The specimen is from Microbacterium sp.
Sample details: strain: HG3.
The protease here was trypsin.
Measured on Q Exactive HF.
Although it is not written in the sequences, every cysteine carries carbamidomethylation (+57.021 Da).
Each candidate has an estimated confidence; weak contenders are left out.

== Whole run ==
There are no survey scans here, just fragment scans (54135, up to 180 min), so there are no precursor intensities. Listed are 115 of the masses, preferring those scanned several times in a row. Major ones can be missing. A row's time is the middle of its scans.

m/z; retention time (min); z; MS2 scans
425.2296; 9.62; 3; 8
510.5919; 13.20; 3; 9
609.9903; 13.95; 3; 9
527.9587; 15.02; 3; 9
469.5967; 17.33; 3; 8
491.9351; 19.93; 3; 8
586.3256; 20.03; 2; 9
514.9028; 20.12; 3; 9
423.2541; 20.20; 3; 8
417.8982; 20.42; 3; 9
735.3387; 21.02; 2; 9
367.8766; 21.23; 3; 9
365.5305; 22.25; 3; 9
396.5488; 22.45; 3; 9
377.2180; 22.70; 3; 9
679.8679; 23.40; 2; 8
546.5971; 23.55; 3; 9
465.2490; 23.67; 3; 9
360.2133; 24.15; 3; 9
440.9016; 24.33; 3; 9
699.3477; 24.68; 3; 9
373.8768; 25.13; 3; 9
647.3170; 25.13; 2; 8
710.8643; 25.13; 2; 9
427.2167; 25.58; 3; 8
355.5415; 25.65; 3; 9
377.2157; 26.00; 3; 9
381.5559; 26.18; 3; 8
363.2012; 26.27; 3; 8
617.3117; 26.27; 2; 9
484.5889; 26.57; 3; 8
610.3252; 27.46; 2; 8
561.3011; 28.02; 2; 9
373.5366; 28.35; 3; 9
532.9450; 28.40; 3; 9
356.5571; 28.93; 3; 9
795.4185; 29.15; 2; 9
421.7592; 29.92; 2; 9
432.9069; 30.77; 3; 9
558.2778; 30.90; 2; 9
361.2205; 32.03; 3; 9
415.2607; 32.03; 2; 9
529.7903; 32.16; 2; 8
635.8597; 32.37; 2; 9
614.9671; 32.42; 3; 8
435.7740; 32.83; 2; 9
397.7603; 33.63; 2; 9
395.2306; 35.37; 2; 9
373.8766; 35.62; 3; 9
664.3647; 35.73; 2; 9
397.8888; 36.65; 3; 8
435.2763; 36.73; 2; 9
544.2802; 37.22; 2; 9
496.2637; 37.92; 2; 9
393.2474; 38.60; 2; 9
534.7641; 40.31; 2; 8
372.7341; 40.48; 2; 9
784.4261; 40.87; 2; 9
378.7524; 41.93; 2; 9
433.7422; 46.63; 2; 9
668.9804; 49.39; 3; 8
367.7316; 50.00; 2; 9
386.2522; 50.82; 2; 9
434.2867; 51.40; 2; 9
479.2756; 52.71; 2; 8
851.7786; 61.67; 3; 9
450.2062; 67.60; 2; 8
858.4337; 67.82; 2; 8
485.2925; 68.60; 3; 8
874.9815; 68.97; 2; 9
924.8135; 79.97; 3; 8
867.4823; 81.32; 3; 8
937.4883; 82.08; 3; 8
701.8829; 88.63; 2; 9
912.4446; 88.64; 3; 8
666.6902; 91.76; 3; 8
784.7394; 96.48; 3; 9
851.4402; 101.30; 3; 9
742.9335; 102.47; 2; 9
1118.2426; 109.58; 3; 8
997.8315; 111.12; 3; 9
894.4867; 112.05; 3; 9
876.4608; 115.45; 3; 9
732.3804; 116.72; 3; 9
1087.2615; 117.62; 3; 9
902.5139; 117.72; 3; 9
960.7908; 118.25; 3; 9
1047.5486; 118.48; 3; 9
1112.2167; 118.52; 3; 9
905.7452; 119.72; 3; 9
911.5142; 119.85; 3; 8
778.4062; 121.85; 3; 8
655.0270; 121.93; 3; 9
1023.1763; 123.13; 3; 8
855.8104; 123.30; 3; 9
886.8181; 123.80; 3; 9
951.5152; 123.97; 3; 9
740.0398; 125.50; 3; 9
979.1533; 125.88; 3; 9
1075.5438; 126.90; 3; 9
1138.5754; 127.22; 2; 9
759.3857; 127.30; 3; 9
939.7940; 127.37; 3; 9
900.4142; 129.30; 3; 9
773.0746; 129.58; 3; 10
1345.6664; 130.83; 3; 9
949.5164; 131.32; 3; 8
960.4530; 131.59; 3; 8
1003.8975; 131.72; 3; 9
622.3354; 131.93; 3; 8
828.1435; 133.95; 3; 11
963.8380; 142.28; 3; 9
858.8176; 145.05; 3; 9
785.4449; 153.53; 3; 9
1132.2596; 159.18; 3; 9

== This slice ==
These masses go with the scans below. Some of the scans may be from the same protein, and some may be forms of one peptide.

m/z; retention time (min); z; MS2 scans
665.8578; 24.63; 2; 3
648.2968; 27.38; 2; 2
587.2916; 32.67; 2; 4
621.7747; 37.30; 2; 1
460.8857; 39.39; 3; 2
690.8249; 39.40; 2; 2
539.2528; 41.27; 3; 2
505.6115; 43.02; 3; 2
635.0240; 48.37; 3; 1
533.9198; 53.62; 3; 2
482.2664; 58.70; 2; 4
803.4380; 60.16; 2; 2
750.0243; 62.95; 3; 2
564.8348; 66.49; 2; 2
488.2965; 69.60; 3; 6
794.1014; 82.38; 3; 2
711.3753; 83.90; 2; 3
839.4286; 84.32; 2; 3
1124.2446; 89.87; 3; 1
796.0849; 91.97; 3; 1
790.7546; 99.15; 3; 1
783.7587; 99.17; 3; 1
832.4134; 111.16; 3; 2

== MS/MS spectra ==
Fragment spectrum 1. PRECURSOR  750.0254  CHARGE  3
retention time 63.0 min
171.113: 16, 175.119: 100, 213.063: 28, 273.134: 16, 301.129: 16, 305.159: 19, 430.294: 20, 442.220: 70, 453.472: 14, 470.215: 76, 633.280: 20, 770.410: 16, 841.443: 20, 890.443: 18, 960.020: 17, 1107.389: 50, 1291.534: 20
Fragment assignments: 175.119 = y1; 470.215 = b5; 442.220 = a5; 1107.389 = b10; 1291.534 = b12; 633.280 = b6; 430.294 = y3; 841.443 = y7-NH3; 770.410 = y6-NH3; 171.113 = int(AV); 301.129 = int(HY); 273.134 = int(HY-CO)
Best candidate: AGGFHYDDDELAVAELDVRR 90%

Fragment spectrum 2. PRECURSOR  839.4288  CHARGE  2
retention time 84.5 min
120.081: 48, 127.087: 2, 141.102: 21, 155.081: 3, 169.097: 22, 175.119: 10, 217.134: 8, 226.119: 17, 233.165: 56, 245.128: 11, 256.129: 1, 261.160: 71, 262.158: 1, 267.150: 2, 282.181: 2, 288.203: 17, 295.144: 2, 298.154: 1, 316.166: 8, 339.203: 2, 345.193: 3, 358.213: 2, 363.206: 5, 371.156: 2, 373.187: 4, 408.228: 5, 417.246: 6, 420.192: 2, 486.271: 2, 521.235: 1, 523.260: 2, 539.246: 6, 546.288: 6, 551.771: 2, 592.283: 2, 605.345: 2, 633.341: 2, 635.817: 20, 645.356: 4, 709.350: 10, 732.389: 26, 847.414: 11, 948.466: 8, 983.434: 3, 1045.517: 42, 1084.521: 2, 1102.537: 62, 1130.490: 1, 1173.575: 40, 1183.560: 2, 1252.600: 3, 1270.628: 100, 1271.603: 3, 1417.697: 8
Fragment assignments: 1270.628 = y12; 261.160 = b2; 1102.537 = y10; 233.165 = a2; 120.081 = immonium F; 1045.517 = y9; 1173.575 = y11; 732.389 = y6; 169.097 = int(PA); 141.102 = int(PA-CO); 635.817 = y12++; 288.203 = y2; 226.119 = int(PAG); 245.128 = int(FP); 847.414 = y7; 175.119 = y1; 709.350 = y13++; 1417.697 = y13; 316.166 = int(FPA); 948.466 = y8; 217.134 = int(FP-CO); 546.288 = y4; 539.246 = int(PAGPTD); 417.246 = y3; 408.228 = b3; 645.356 = y5; 373.187 = int(FPAG); 155.081 = int(GP); 523.260 = y9++; 127.087 = int(GP-CO); 633.341 = b6; 267.150 = int(FF-CO); 605.345 = a6; 1084.521 = y10-H2O; 371.156 = int(GPTD); 551.771 = y10++; 295.144 = int(FF); 256.129 = int(GPT)
Best candidate: LFFPAGPTDSVEELR 99%

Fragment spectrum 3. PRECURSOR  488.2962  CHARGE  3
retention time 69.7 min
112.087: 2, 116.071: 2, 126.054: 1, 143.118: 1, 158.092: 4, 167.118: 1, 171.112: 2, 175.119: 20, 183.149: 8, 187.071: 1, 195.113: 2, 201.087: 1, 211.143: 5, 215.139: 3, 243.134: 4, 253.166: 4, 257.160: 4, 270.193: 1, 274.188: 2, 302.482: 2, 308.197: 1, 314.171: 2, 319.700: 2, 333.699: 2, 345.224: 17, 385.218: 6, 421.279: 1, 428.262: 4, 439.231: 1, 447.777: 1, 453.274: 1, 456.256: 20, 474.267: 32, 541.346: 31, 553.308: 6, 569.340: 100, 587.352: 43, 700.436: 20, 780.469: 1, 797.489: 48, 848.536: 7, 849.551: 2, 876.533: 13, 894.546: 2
Fragment assignments: 569.340 = b5; 797.489 = y7; 587.352 = y5; 474.267 = y4; 541.346 = a5; 175.119 = y1; 700.436 = y6; 456.256 = b4; 345.224 = y3; 876.533 = b8; 183.149 = int(LP-CO); 848.536 = a8; 385.218 = b3; 211.143 = int(LP); 158.092 = y1-NH3; 428.262 = a4; 243.134 = int(LE); 253.166 = b2-NH3; 257.160 = y2-NH3; 215.139 = int(LE-CO); 333.699 = b6++; 894.546 = y8; 314.171 = int(LEA); 274.188 = y2; 195.113 = int(PP); 171.112 = int(AV); 112.087 = immonium R-NH3; 270.193 = b2; 439.231 = b4-NH3; 308.197 = int(LPP); 201.087 = int(EA); 143.118 = int(AV-CO); 447.777 = y8++; 780.469 = y7-NH3; 453.274 = int(PLLE); 167.118 = int(PP-CO); 421.279 = int(LPPL); 187.071 = int(DA)
Best candidate: IRDALPPLLEAVR 99%

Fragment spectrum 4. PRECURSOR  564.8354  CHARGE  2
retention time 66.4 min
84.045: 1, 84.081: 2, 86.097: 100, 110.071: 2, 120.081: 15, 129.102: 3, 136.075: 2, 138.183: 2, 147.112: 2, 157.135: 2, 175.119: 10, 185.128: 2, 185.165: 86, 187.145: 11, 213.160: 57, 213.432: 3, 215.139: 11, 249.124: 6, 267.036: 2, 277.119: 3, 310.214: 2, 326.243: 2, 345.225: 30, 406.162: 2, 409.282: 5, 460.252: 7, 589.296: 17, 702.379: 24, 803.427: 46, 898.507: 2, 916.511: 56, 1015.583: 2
Fragment assignments: 86.097 = immonium L/I; 185.165 = a2; 213.160 = b2; 916.511 = y8; 803.427 = y7; 345.225 = y3; 702.379 = y6; 589.296 = y5; 215.139 = int(IT); 187.145 = int(IT-CO); 175.119 = y1; 460.252 = y4; 409.282 = b4-H2O; 326.243 = b3; 1015.583 = y9; 898.507 = y8-H2O; 84.045 = immonium E-H2O
Best candidate: LVITIEDGIR 50%; LVITLEDGIR 50%
Leucine and isoleucine cannot be told apart here.

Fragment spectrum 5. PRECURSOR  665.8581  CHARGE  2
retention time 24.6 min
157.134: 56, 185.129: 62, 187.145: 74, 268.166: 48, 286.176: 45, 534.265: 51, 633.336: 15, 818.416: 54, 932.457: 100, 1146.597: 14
Fragment assignments: 932.457 = y9; 185.129 = b2; 157.134 = a2; 818.416 = y8; 534.265 = y5; 268.166 = b3-H2O; 286.176 = b3; 633.336 = y6; 1146.597 = y11
Best candidate: ALTINGQVSQGSR 99%

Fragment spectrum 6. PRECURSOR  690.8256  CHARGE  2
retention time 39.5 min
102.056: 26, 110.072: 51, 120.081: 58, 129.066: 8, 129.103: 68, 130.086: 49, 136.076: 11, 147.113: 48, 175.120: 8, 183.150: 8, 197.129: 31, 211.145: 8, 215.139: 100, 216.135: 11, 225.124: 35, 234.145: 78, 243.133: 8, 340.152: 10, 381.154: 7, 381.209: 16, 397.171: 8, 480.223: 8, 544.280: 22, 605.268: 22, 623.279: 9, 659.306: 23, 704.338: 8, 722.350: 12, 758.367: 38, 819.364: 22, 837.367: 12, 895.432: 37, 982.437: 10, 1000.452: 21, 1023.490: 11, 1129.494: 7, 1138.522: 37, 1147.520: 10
Fragment assignments: 215.139 = a2; 234.145 = y2; 129.103 = y1-H2O; 120.081 = immonium F; 110.072 = immonium H; 130.086 = y1-NH3; 147.113 = y1; 758.367 = y6; 895.432 = y7; 1138.522 = y10; 225.124 = b2-H2O; 102.056 = a1; 659.306 = y5; 605.268 = b6-H2O; 544.280 = y4; 819.364 = b8-H2O; 1000.452 = b9; 381.209 = y3; 837.367 = b8; 722.350 = b7; 216.135 = y2-H2O; 136.076 = immonium Y; 1023.490 = y9; 340.152 = b3-H2O; 1147.520 = b10; 982.437 = b9-H2O; 623.279 = b6; 243.133 = b2; 704.338 = b7-H2O; 397.171 = b4-H2O; 129.066 = int(GA); 1129.494 = b10-H2O; 381.154 = int(DGAH)
Best candidate: ELDGAHVDYFSK 99%

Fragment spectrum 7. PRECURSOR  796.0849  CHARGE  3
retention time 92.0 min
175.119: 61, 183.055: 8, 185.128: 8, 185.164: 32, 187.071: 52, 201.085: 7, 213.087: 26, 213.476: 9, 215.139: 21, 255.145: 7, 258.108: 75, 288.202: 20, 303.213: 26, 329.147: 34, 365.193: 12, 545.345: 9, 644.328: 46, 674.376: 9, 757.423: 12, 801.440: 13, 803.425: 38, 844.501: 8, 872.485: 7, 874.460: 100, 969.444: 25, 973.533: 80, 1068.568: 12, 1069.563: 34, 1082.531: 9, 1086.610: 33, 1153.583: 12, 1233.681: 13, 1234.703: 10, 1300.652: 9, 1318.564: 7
Fragment assignments: 874.460 = y7; 973.533 = y8; 175.119 = y1; 803.425 = y6; 1086.610 = y9; 303.213 = y2; 969.444 = b8; 1233.681 = y10; 365.193 = b3; 1082.531 = b9; 1300.652 = b11; 545.345 = y4; 674.376 = y5; 185.128 = int(LA); 201.085 = int(AE)
Best candidate: LNHM[Oxidation]QSLELAFLVAEELEKR 99%
Likely co-fragmented peptide: DAAAIDDADKTDDPDVLPWWR (3+, m/z 795.70): 187.071 = b2; 258.108 = b3; 329.147 = b4; 644.328 = y4; 1068.568 = y8

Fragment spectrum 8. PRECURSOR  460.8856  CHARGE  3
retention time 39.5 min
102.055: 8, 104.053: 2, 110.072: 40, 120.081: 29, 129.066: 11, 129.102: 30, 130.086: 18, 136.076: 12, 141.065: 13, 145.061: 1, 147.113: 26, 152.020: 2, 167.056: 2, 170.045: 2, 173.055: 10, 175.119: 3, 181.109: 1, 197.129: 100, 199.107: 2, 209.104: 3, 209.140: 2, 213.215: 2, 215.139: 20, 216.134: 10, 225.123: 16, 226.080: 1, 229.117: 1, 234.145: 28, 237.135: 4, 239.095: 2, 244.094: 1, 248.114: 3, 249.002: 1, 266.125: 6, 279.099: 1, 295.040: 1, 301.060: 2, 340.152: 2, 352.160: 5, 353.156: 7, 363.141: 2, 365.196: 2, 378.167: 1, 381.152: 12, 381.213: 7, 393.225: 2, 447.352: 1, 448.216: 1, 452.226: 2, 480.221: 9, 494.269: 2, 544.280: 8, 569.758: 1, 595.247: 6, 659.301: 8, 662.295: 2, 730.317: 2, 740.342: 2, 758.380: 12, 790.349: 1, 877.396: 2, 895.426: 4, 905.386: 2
The same neutral mass as scan 6, at another charge and at about the same time. The peaks in common include scan 6's y1, y2, y3, y4, y5, y6 and y7.
Fragment assignments: 110.072 = immonium H; 129.102 = y1-H2O; 120.081 = immonium F; 234.145 = y2; 147.113 = y1; 215.139 = a2; 130.086 = y1-NH3; 225.123 = b2-H2O; 136.076 = immonium Y; 758.380 = y6; 381.152 = int(DGAH); 129.066 = int(GA); 173.055 = int(DG); 216.134 = y2-H2O; 659.301 = y5; 102.055 = a1; 544.280 = y4; 381.213 = y3; 266.125 = int(GAH); 352.160 = int(HVD); 237.135 = int(HV); 895.426 = y7; 209.104 = int(AH); 209.140 = int(HV-CO); 340.152 = b3-H2O; 365.196 = int(GAHV); 569.758 = y10++; 378.167 = int(VDY); 448.216 = y7++; 279.099 = int(DY); 229.117 = int(LD); 244.094 = int(DGA); 145.061 = int(DG-CO); 181.109 = int(AH-CO)
Best candidate: ELDGAHVDYFSK 99%

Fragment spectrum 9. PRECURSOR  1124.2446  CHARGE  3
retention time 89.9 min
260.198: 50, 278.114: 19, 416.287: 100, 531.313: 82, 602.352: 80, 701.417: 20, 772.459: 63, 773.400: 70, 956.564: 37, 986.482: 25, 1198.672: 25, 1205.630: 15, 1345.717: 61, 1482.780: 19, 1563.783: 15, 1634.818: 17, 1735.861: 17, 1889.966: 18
Fragment assignments: no assignments
Best candidate: unidentified

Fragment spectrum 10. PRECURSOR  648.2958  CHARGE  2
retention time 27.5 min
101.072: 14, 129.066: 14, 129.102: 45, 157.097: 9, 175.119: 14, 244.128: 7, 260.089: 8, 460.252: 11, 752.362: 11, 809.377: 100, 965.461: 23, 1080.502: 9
Fragment assignments: 809.377 = y7; 129.102 = int(GV-CO); 965.461 = y9; 101.072 = a2; 129.066 = b2; 175.119 = y1; 460.252 = y4; 752.362 = y6; 1080.502 = y10; 157.097 = int(GV); 260.089 = int(SDG)
Best candidate: GASDGVGYEDAVR 99%

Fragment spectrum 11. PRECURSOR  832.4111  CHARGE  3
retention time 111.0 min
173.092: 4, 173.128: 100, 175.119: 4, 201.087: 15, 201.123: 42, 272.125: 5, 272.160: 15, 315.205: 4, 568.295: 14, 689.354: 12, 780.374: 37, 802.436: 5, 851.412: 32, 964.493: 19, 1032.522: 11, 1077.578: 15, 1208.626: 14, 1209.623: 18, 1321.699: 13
Fragment assignments: no assignments
Best candidate: unassigned
Several fragments fit a peptide of similar m/z: TVAEATEWADVIMILAPDQHQR (3+, m/z 832.08): 175.119 = y1; 201.123 = b2; 272.160 = b3; 568.295 = y4; 780.374 = y6; 851.412 = y7; 964.493 = y8; 1077.578 = y9; 1208.626 = y10; 1321.699 = y11

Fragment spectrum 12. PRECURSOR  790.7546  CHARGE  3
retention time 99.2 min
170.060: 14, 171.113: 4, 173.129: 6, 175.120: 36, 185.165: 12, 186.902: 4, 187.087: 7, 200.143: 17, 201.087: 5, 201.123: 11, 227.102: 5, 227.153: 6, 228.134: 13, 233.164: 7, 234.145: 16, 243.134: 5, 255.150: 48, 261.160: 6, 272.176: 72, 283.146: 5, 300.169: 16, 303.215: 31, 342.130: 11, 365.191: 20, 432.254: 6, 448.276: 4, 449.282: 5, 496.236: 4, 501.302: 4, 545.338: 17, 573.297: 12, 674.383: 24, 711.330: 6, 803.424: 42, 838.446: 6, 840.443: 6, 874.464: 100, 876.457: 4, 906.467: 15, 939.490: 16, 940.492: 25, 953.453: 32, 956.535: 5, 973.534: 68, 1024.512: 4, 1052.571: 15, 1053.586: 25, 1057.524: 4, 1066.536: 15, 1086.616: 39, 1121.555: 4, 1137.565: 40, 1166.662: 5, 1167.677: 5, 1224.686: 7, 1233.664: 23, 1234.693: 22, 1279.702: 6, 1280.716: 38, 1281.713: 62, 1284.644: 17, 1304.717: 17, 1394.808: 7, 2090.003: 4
Relative to scan 7, the neutral mass is about 15.99 Da lighter. The peaks in common include that scan's y2, y4, y5, y6, y7, y8, y9 and y10. Moved by the same mass: scan 7's b8 to 953.453, b9 to 1066.536, b11 to 1284.644.
Fragment assignments: 874.464 = y7; 973.534 = y8; 803.424 = y6; 1137.565 = b10; 1086.616 = y9; 175.120 = y1; 953.453 = b8; 303.215 = y2; 674.383 = y5; 1233.664 = y10; 365.191 = b3; 200.143 = a2; 1284.644 = b11; 545.338 = y4; 1304.717 = y11; 1066.536 = b9; 228.134 = b2; 201.123 = int(SL); 233.164 = int(FL-CO); 173.129 = int(SL-CO); 261.160 = int(FL); 432.254 = y3; 711.330 = b6; 243.134 = int(LE); 201.087 = int(AE); 171.113 = int(VA); 496.236 = b4
Best candidate: LNHMQSLELAFLVAEELEKR 99%

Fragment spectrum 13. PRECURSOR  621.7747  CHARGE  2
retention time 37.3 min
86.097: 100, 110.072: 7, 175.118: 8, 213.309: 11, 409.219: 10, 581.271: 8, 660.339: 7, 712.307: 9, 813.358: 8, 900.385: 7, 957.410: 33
Fragment assignments: 86.097 = immonium L/I; 957.410 = y9; 409.219 = y3; 712.307 = y6; 581.271 = y5; 175.118 = y1; 813.358 = y7; 900.385 = y8
Best candidate: GDIGSTMGDYAR 99%

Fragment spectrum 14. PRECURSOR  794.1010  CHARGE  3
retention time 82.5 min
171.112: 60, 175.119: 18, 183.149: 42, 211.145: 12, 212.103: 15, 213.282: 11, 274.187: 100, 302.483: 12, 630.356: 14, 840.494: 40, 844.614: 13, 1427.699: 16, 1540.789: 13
Fragment assignments: 274.187 = y2; 171.112 = b2; 183.149 = int(LP-CO); 840.494 = y8; 175.119 = y1; 1427.699 = b15; 630.356 = y6; 1540.789 = b16; 211.145 = int(LP)
Best candidate: VAGTELGGVRIDSGDLPIVAADVR 90%

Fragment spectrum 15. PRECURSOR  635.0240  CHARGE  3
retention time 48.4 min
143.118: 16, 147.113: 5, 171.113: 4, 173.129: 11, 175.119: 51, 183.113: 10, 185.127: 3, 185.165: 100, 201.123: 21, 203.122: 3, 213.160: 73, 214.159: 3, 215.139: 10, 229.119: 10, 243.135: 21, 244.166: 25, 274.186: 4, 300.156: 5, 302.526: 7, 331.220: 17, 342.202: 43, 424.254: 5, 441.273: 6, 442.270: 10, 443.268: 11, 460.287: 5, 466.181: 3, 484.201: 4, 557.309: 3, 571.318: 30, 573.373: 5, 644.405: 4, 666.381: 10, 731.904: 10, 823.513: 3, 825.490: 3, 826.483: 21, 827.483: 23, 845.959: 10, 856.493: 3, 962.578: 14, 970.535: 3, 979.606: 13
Fragment assignments: 185.165 = a2; 213.160 = b2; 175.119 = y1; 342.202 = b3; 201.123 = int(EV-CO); 243.135 = int(LE); 331.220 = y2; 962.578 = y8-NH3; 979.606 = y8; 229.119 = int(EV); 845.959 = y15++; 666.381 = y12++; 215.139 = int(LE-CO); 731.904 = y13++; 441.273 = b4
Best candidate: VLEVMAGSHPIVLPERR 99%

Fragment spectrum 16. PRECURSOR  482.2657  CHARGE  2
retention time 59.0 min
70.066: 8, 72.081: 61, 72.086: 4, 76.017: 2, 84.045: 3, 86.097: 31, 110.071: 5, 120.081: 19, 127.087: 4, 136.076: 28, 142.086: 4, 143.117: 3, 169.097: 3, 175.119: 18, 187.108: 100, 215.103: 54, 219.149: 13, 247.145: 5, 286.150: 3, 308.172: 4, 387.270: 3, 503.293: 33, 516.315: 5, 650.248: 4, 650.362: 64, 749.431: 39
Fragment assignments: 187.108 = a2; 650.362 = y5; 72.081 = immonium V; 215.103 = b2; 749.431 = y6; 503.293 = y4; 86.097 = immonium L/I; 120.081 = immonium F; 175.119 = y1; 219.149 = int(VF-CO); 247.145 = int(VF); 84.045 = immonium Q-NH3; 286.150 = y2-NH3
Best candidate: DVVFSLQR 99%

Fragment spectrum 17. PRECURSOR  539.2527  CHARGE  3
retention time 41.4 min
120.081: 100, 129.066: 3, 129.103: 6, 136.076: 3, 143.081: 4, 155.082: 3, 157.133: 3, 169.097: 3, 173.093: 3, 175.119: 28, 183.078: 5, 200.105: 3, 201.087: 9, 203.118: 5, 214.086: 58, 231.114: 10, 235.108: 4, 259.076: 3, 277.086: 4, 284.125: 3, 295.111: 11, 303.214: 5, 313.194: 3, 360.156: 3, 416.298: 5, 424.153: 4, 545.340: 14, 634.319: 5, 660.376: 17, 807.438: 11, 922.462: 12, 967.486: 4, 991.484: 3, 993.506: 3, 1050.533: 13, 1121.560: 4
Fragment assignments: 120.081 = immonium F; 175.119 = y1; 660.376 = y5; 545.340 = y4; 1050.533 = y9; 922.462 = y7; 295.111 = b2; 807.438 = y6; 231.114 = b2-CH4SO; 201.087 = int(EA); 416.298 = y3; 303.214 = y2; 183.078 = int(EA-H2O); 143.081 = int(AA); 1121.560 = y10; 277.086 = int(M[Oxidation]E); 424.153 = b3; 993.506 = y8; 173.093 = int(EA-CO); 129.066 = int(AG); 360.156 = b3-CH4SO; 200.105 = int(AAG); 259.076 = int(M[Oxidation]E-H2O)
Best candidate: FM[Oxidation]EAAGADFDELKR 99%

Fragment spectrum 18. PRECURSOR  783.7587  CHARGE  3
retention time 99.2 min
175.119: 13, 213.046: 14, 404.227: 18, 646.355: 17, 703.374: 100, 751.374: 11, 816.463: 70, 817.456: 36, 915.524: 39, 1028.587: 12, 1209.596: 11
Fragment assignments: 703.374 = y7; 816.463 = y8; 915.524 = y9; 404.227 = y4; 646.355 = y6; 175.119 = y1; 751.374 = b8
Best candidate: VGHAGTLDPMATGLLVIGIEGATR 90%

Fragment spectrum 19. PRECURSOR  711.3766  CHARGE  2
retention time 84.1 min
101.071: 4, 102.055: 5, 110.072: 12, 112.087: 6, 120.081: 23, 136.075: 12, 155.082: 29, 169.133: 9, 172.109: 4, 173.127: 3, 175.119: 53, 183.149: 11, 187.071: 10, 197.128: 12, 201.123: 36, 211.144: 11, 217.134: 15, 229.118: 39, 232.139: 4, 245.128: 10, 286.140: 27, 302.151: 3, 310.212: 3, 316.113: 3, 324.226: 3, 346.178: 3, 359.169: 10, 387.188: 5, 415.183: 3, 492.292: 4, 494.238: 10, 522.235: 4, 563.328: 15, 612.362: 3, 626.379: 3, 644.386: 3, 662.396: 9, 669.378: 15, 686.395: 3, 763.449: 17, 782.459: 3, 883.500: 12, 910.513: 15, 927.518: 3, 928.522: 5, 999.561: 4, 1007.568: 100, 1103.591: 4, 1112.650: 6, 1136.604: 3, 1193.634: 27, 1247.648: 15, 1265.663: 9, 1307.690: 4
Fragment assignments: 1007.568 = y9; 175.119 = y1; 229.118 = b2; 201.123 = a2; 1193.634 = y11; 286.140 = b3; 120.081 = immonium F; 763.449 = y7; 563.328 = y5; 1247.648 = b12; 217.134 = int(PF-CO); 910.513 = y8; 187.071 = int(EG); 245.128 = int(PF); 662.396 = y6; 112.087 = immonium R-NH3; 387.188 = a4; 102.055 = immonium E; 492.292 = y4; 232.139 = y2; 415.183 = b4; 346.178 = int(PFT); 1136.604 = y10; 316.113 = int(EGE)
Best candidate: VEGEPFTVAFIGR 99%

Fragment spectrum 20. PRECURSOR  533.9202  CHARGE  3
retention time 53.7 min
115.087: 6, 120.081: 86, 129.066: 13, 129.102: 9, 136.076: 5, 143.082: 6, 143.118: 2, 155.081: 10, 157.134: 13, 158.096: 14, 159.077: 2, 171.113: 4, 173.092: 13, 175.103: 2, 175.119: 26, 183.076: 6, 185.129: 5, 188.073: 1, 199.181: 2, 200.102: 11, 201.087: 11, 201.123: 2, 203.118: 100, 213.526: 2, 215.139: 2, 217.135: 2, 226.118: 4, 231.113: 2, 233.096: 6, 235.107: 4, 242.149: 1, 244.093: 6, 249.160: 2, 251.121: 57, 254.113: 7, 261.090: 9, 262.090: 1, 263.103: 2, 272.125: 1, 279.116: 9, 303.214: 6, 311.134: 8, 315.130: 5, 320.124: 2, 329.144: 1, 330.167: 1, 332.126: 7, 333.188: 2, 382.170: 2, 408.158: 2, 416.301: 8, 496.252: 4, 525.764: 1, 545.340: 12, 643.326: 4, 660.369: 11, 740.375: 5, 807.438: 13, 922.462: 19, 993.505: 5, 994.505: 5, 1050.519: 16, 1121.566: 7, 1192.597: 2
Relative to scan 17, this peptide measures about 16.00 Da lighter. Recurring here: that scan's y3, y4, y5, y6, y7, y8, y9 and y10. Moved by the same mass: scan 17's b2 to 279.116, b3 to 408.158.
Fragment assignments: 120.081 = immonium F; 251.121 = a2; 175.119 = y1; 922.462 = y7; 1050.519 = y9; 807.438 = y6; 173.092 = int(EA-CO); 129.066 = int(AG); 545.340 = y4; 201.087 = int(EA); 660.369 = y5; 200.102 = int(AAG); 261.090 = int(ME); 279.116 = b2; 416.301 = y3; 1121.566 = y10; 332.126 = int(MEA); 254.113 = int(EAA-H2O); 244.093 = int(GAD); 115.087 = int(AA-CO); 143.082 = int(AA); 183.076 = int(EA-H2O); 233.096 = int(ME-CO); 303.214 = y2; 994.505 = y8 M+1; 993.505 = y8; 315.130 = int(AGAD); 235.107 = int(DF-CO); 263.103 = int(DF); 408.158 = b3; 1192.597 = y11; 272.125 = int(EAA); 525.764 = y9++; 329.144 = int(EAAG)
Best candidate: FMEAAGADFDELKR 99%

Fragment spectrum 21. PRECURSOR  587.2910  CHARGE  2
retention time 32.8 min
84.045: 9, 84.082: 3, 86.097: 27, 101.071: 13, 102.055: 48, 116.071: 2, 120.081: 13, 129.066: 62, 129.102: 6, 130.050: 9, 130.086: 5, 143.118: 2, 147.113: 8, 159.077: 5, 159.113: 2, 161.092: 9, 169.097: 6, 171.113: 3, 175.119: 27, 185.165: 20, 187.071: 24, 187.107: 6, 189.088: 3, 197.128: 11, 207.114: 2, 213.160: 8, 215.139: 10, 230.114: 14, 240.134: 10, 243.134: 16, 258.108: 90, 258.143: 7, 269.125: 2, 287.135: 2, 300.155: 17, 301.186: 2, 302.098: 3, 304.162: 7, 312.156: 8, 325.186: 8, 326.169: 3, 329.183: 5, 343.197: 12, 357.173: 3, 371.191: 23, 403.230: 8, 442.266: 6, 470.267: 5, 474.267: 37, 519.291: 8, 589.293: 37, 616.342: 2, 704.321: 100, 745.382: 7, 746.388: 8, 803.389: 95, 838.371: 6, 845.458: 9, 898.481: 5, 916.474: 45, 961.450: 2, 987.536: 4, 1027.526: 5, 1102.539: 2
Fragment assignments: 704.321 = y6; 803.389 = y7; 258.108 = b3; 129.066 = b2; 102.055 = immonium E; 916.474 = y8; 589.293 = y5; 474.267 = y4; 86.097 = immonium L/I; 175.119 = y1; 187.071 = int(GE); 371.191 = b4; 185.165 = int(LV-CO); 300.155 = int(GEL); 243.134 = int(EL); 230.114 = a3; 101.071 = a2; 343.197 = a4; 215.139 = int(EL-CO); 84.045 = immonium E-H2O; 213.160 = int(LV); 403.230 = y3; 304.162 = y2; 159.077 = int(GE-CO); 302.098 = int(DDA); 171.113 = int(AV); 287.135 = y2-NH3; 1102.539 = y10; 143.118 = int(AV-CO)
Best candidate: AGELVDDAVER 99%

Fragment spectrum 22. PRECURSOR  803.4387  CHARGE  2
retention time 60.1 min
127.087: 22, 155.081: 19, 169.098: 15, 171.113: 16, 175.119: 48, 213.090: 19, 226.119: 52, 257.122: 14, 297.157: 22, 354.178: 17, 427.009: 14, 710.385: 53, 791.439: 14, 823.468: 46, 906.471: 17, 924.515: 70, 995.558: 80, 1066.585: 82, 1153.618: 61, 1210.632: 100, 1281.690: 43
Fragment assignments: 1210.632 = y12; 1066.585 = y10; 995.558 = y9; 924.515 = y8; 1153.618 = y11; 710.385 = y6; 226.119 = int(AGP); 175.119 = y1; 823.468 = y7; 1281.690 = y13; 127.087 = int(GP-CO); 297.157 = int(AGPA); 155.081 = int(GP); 171.113 = b2; 169.098 = int(PA)
Best candidate: VAGPAGSAATLSTAYLR 90%

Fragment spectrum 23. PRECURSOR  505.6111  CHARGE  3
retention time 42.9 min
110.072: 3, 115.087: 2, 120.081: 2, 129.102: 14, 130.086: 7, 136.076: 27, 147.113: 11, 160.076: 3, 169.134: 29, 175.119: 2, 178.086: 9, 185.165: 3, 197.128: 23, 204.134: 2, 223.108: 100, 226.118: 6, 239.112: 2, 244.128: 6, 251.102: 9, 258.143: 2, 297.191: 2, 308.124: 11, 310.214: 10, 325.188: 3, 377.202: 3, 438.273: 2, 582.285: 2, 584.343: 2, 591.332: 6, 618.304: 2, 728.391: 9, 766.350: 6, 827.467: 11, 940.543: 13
Fragment assignments: 223.108 = a2; 169.134 = int(PV-CO); 136.076 = immonium Y; 197.128 = int(PV); 129.102 = y1-H2O; 940.543 = y8; 308.124 = b3; 827.467 = y7; 147.113 = y1; 310.214 = int(PVI); 251.102 = b2; 728.391 = y6; 130.086 = y1-NH3; 591.332 = y5; 226.118 = int(GAP); 325.188 = int(GAPV); 377.202 = y3; 110.072 = immonium H; 239.112 = int(HT); 258.143 = y2-H2O
Best candidate: SYGAPVIVHTITEK 99%

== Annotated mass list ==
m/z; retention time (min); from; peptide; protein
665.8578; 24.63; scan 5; ALTINGQVSQGSR; -
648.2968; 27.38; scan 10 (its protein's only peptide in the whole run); GASDGVGYEDAVR; Bacteriocin-protection protein, YdeI/OmpD-associated family (A0AAD3X4P4) (rests on one peptide)
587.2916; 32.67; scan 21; AGELVDDAVER; -
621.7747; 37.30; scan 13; GDIGSTMGDYAR; -
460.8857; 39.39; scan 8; ELDGAHVDYFSK; 3-deoxy-7-phosphoheptulonate synthase class II (A0ACD4B9R7)
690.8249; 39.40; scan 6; ELDGAHVDYFSK; 3-deoxy-7-phosphoheptulonate synthase class II (A0ACD4B9R7)
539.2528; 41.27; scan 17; FM[Oxidation]EAAGADFDELKR; 3-deoxy-7-phosphoheptulonate synthase class II (A0ACD4B9R7)
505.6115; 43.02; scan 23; SYGAPVIVHTITEK; dxs
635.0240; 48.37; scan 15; VLEVMAGSHPIVLPERR; -
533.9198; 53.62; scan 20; FMEAAGADFDELKR; 3-deoxy-7-phosphoheptulonate synthase class II (A0ACD4B9R7)
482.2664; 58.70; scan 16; DVVFSLQR; ABC transporter substrate-binding protein (A0AAJ5VB64)
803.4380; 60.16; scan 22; VAGPAGSAATLSTAYLR; -
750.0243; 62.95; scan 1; AGGFHYDDDELAVAELDVRR; -
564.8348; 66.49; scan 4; LVITIEDGIR (I or L uncertain); dxs
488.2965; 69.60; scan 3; IRDALPPLLEAVR; 3-deoxy-7-phosphoheptulonate synthase class II (A0ACD4B9R7)
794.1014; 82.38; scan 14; VAGTELGGVRIDSGDLPIVAADVR; -
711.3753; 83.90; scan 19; VEGEPFTVAFIGR; -
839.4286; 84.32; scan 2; LFFPAGPTDSVEELR; -
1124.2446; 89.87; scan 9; no label; -
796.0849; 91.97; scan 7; LNHM[Oxidation]QSLELAFLVAEELEKR; 3-deoxy-7-phosphoheptulonate synthase class II (A0ACD4B9R7)
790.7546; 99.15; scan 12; LNHMQSLELAFLVAEELEKR; 3-deoxy-7-phosphoheptulonate synthase class II (A0ACD4B9R7)
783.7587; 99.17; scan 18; VGHAGTLDPMATGLLVIGIEGATR; truB
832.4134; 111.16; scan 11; no label; -

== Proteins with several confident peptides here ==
- Scans 3, 6, 7, 8, 12, 17 and 20: 4 peptides of 3-deoxy-7-phosphoheptulonate synthase class II (NMQ05_07105, A0ACD4B9R7, Microbacterium maritypicum). These scans cover residues 213-226, 270-281, 326-338 and 427-446 of its 446 residues.
- Scans 4 and 23: 2 peptides of 1-deoxy-D-xylulose-5-phosphate synthase (dxs, A0AAD3X5I3, Microbacterium maritypicum). These scans cover residues 270-283 and 554-563 of its 646 residues.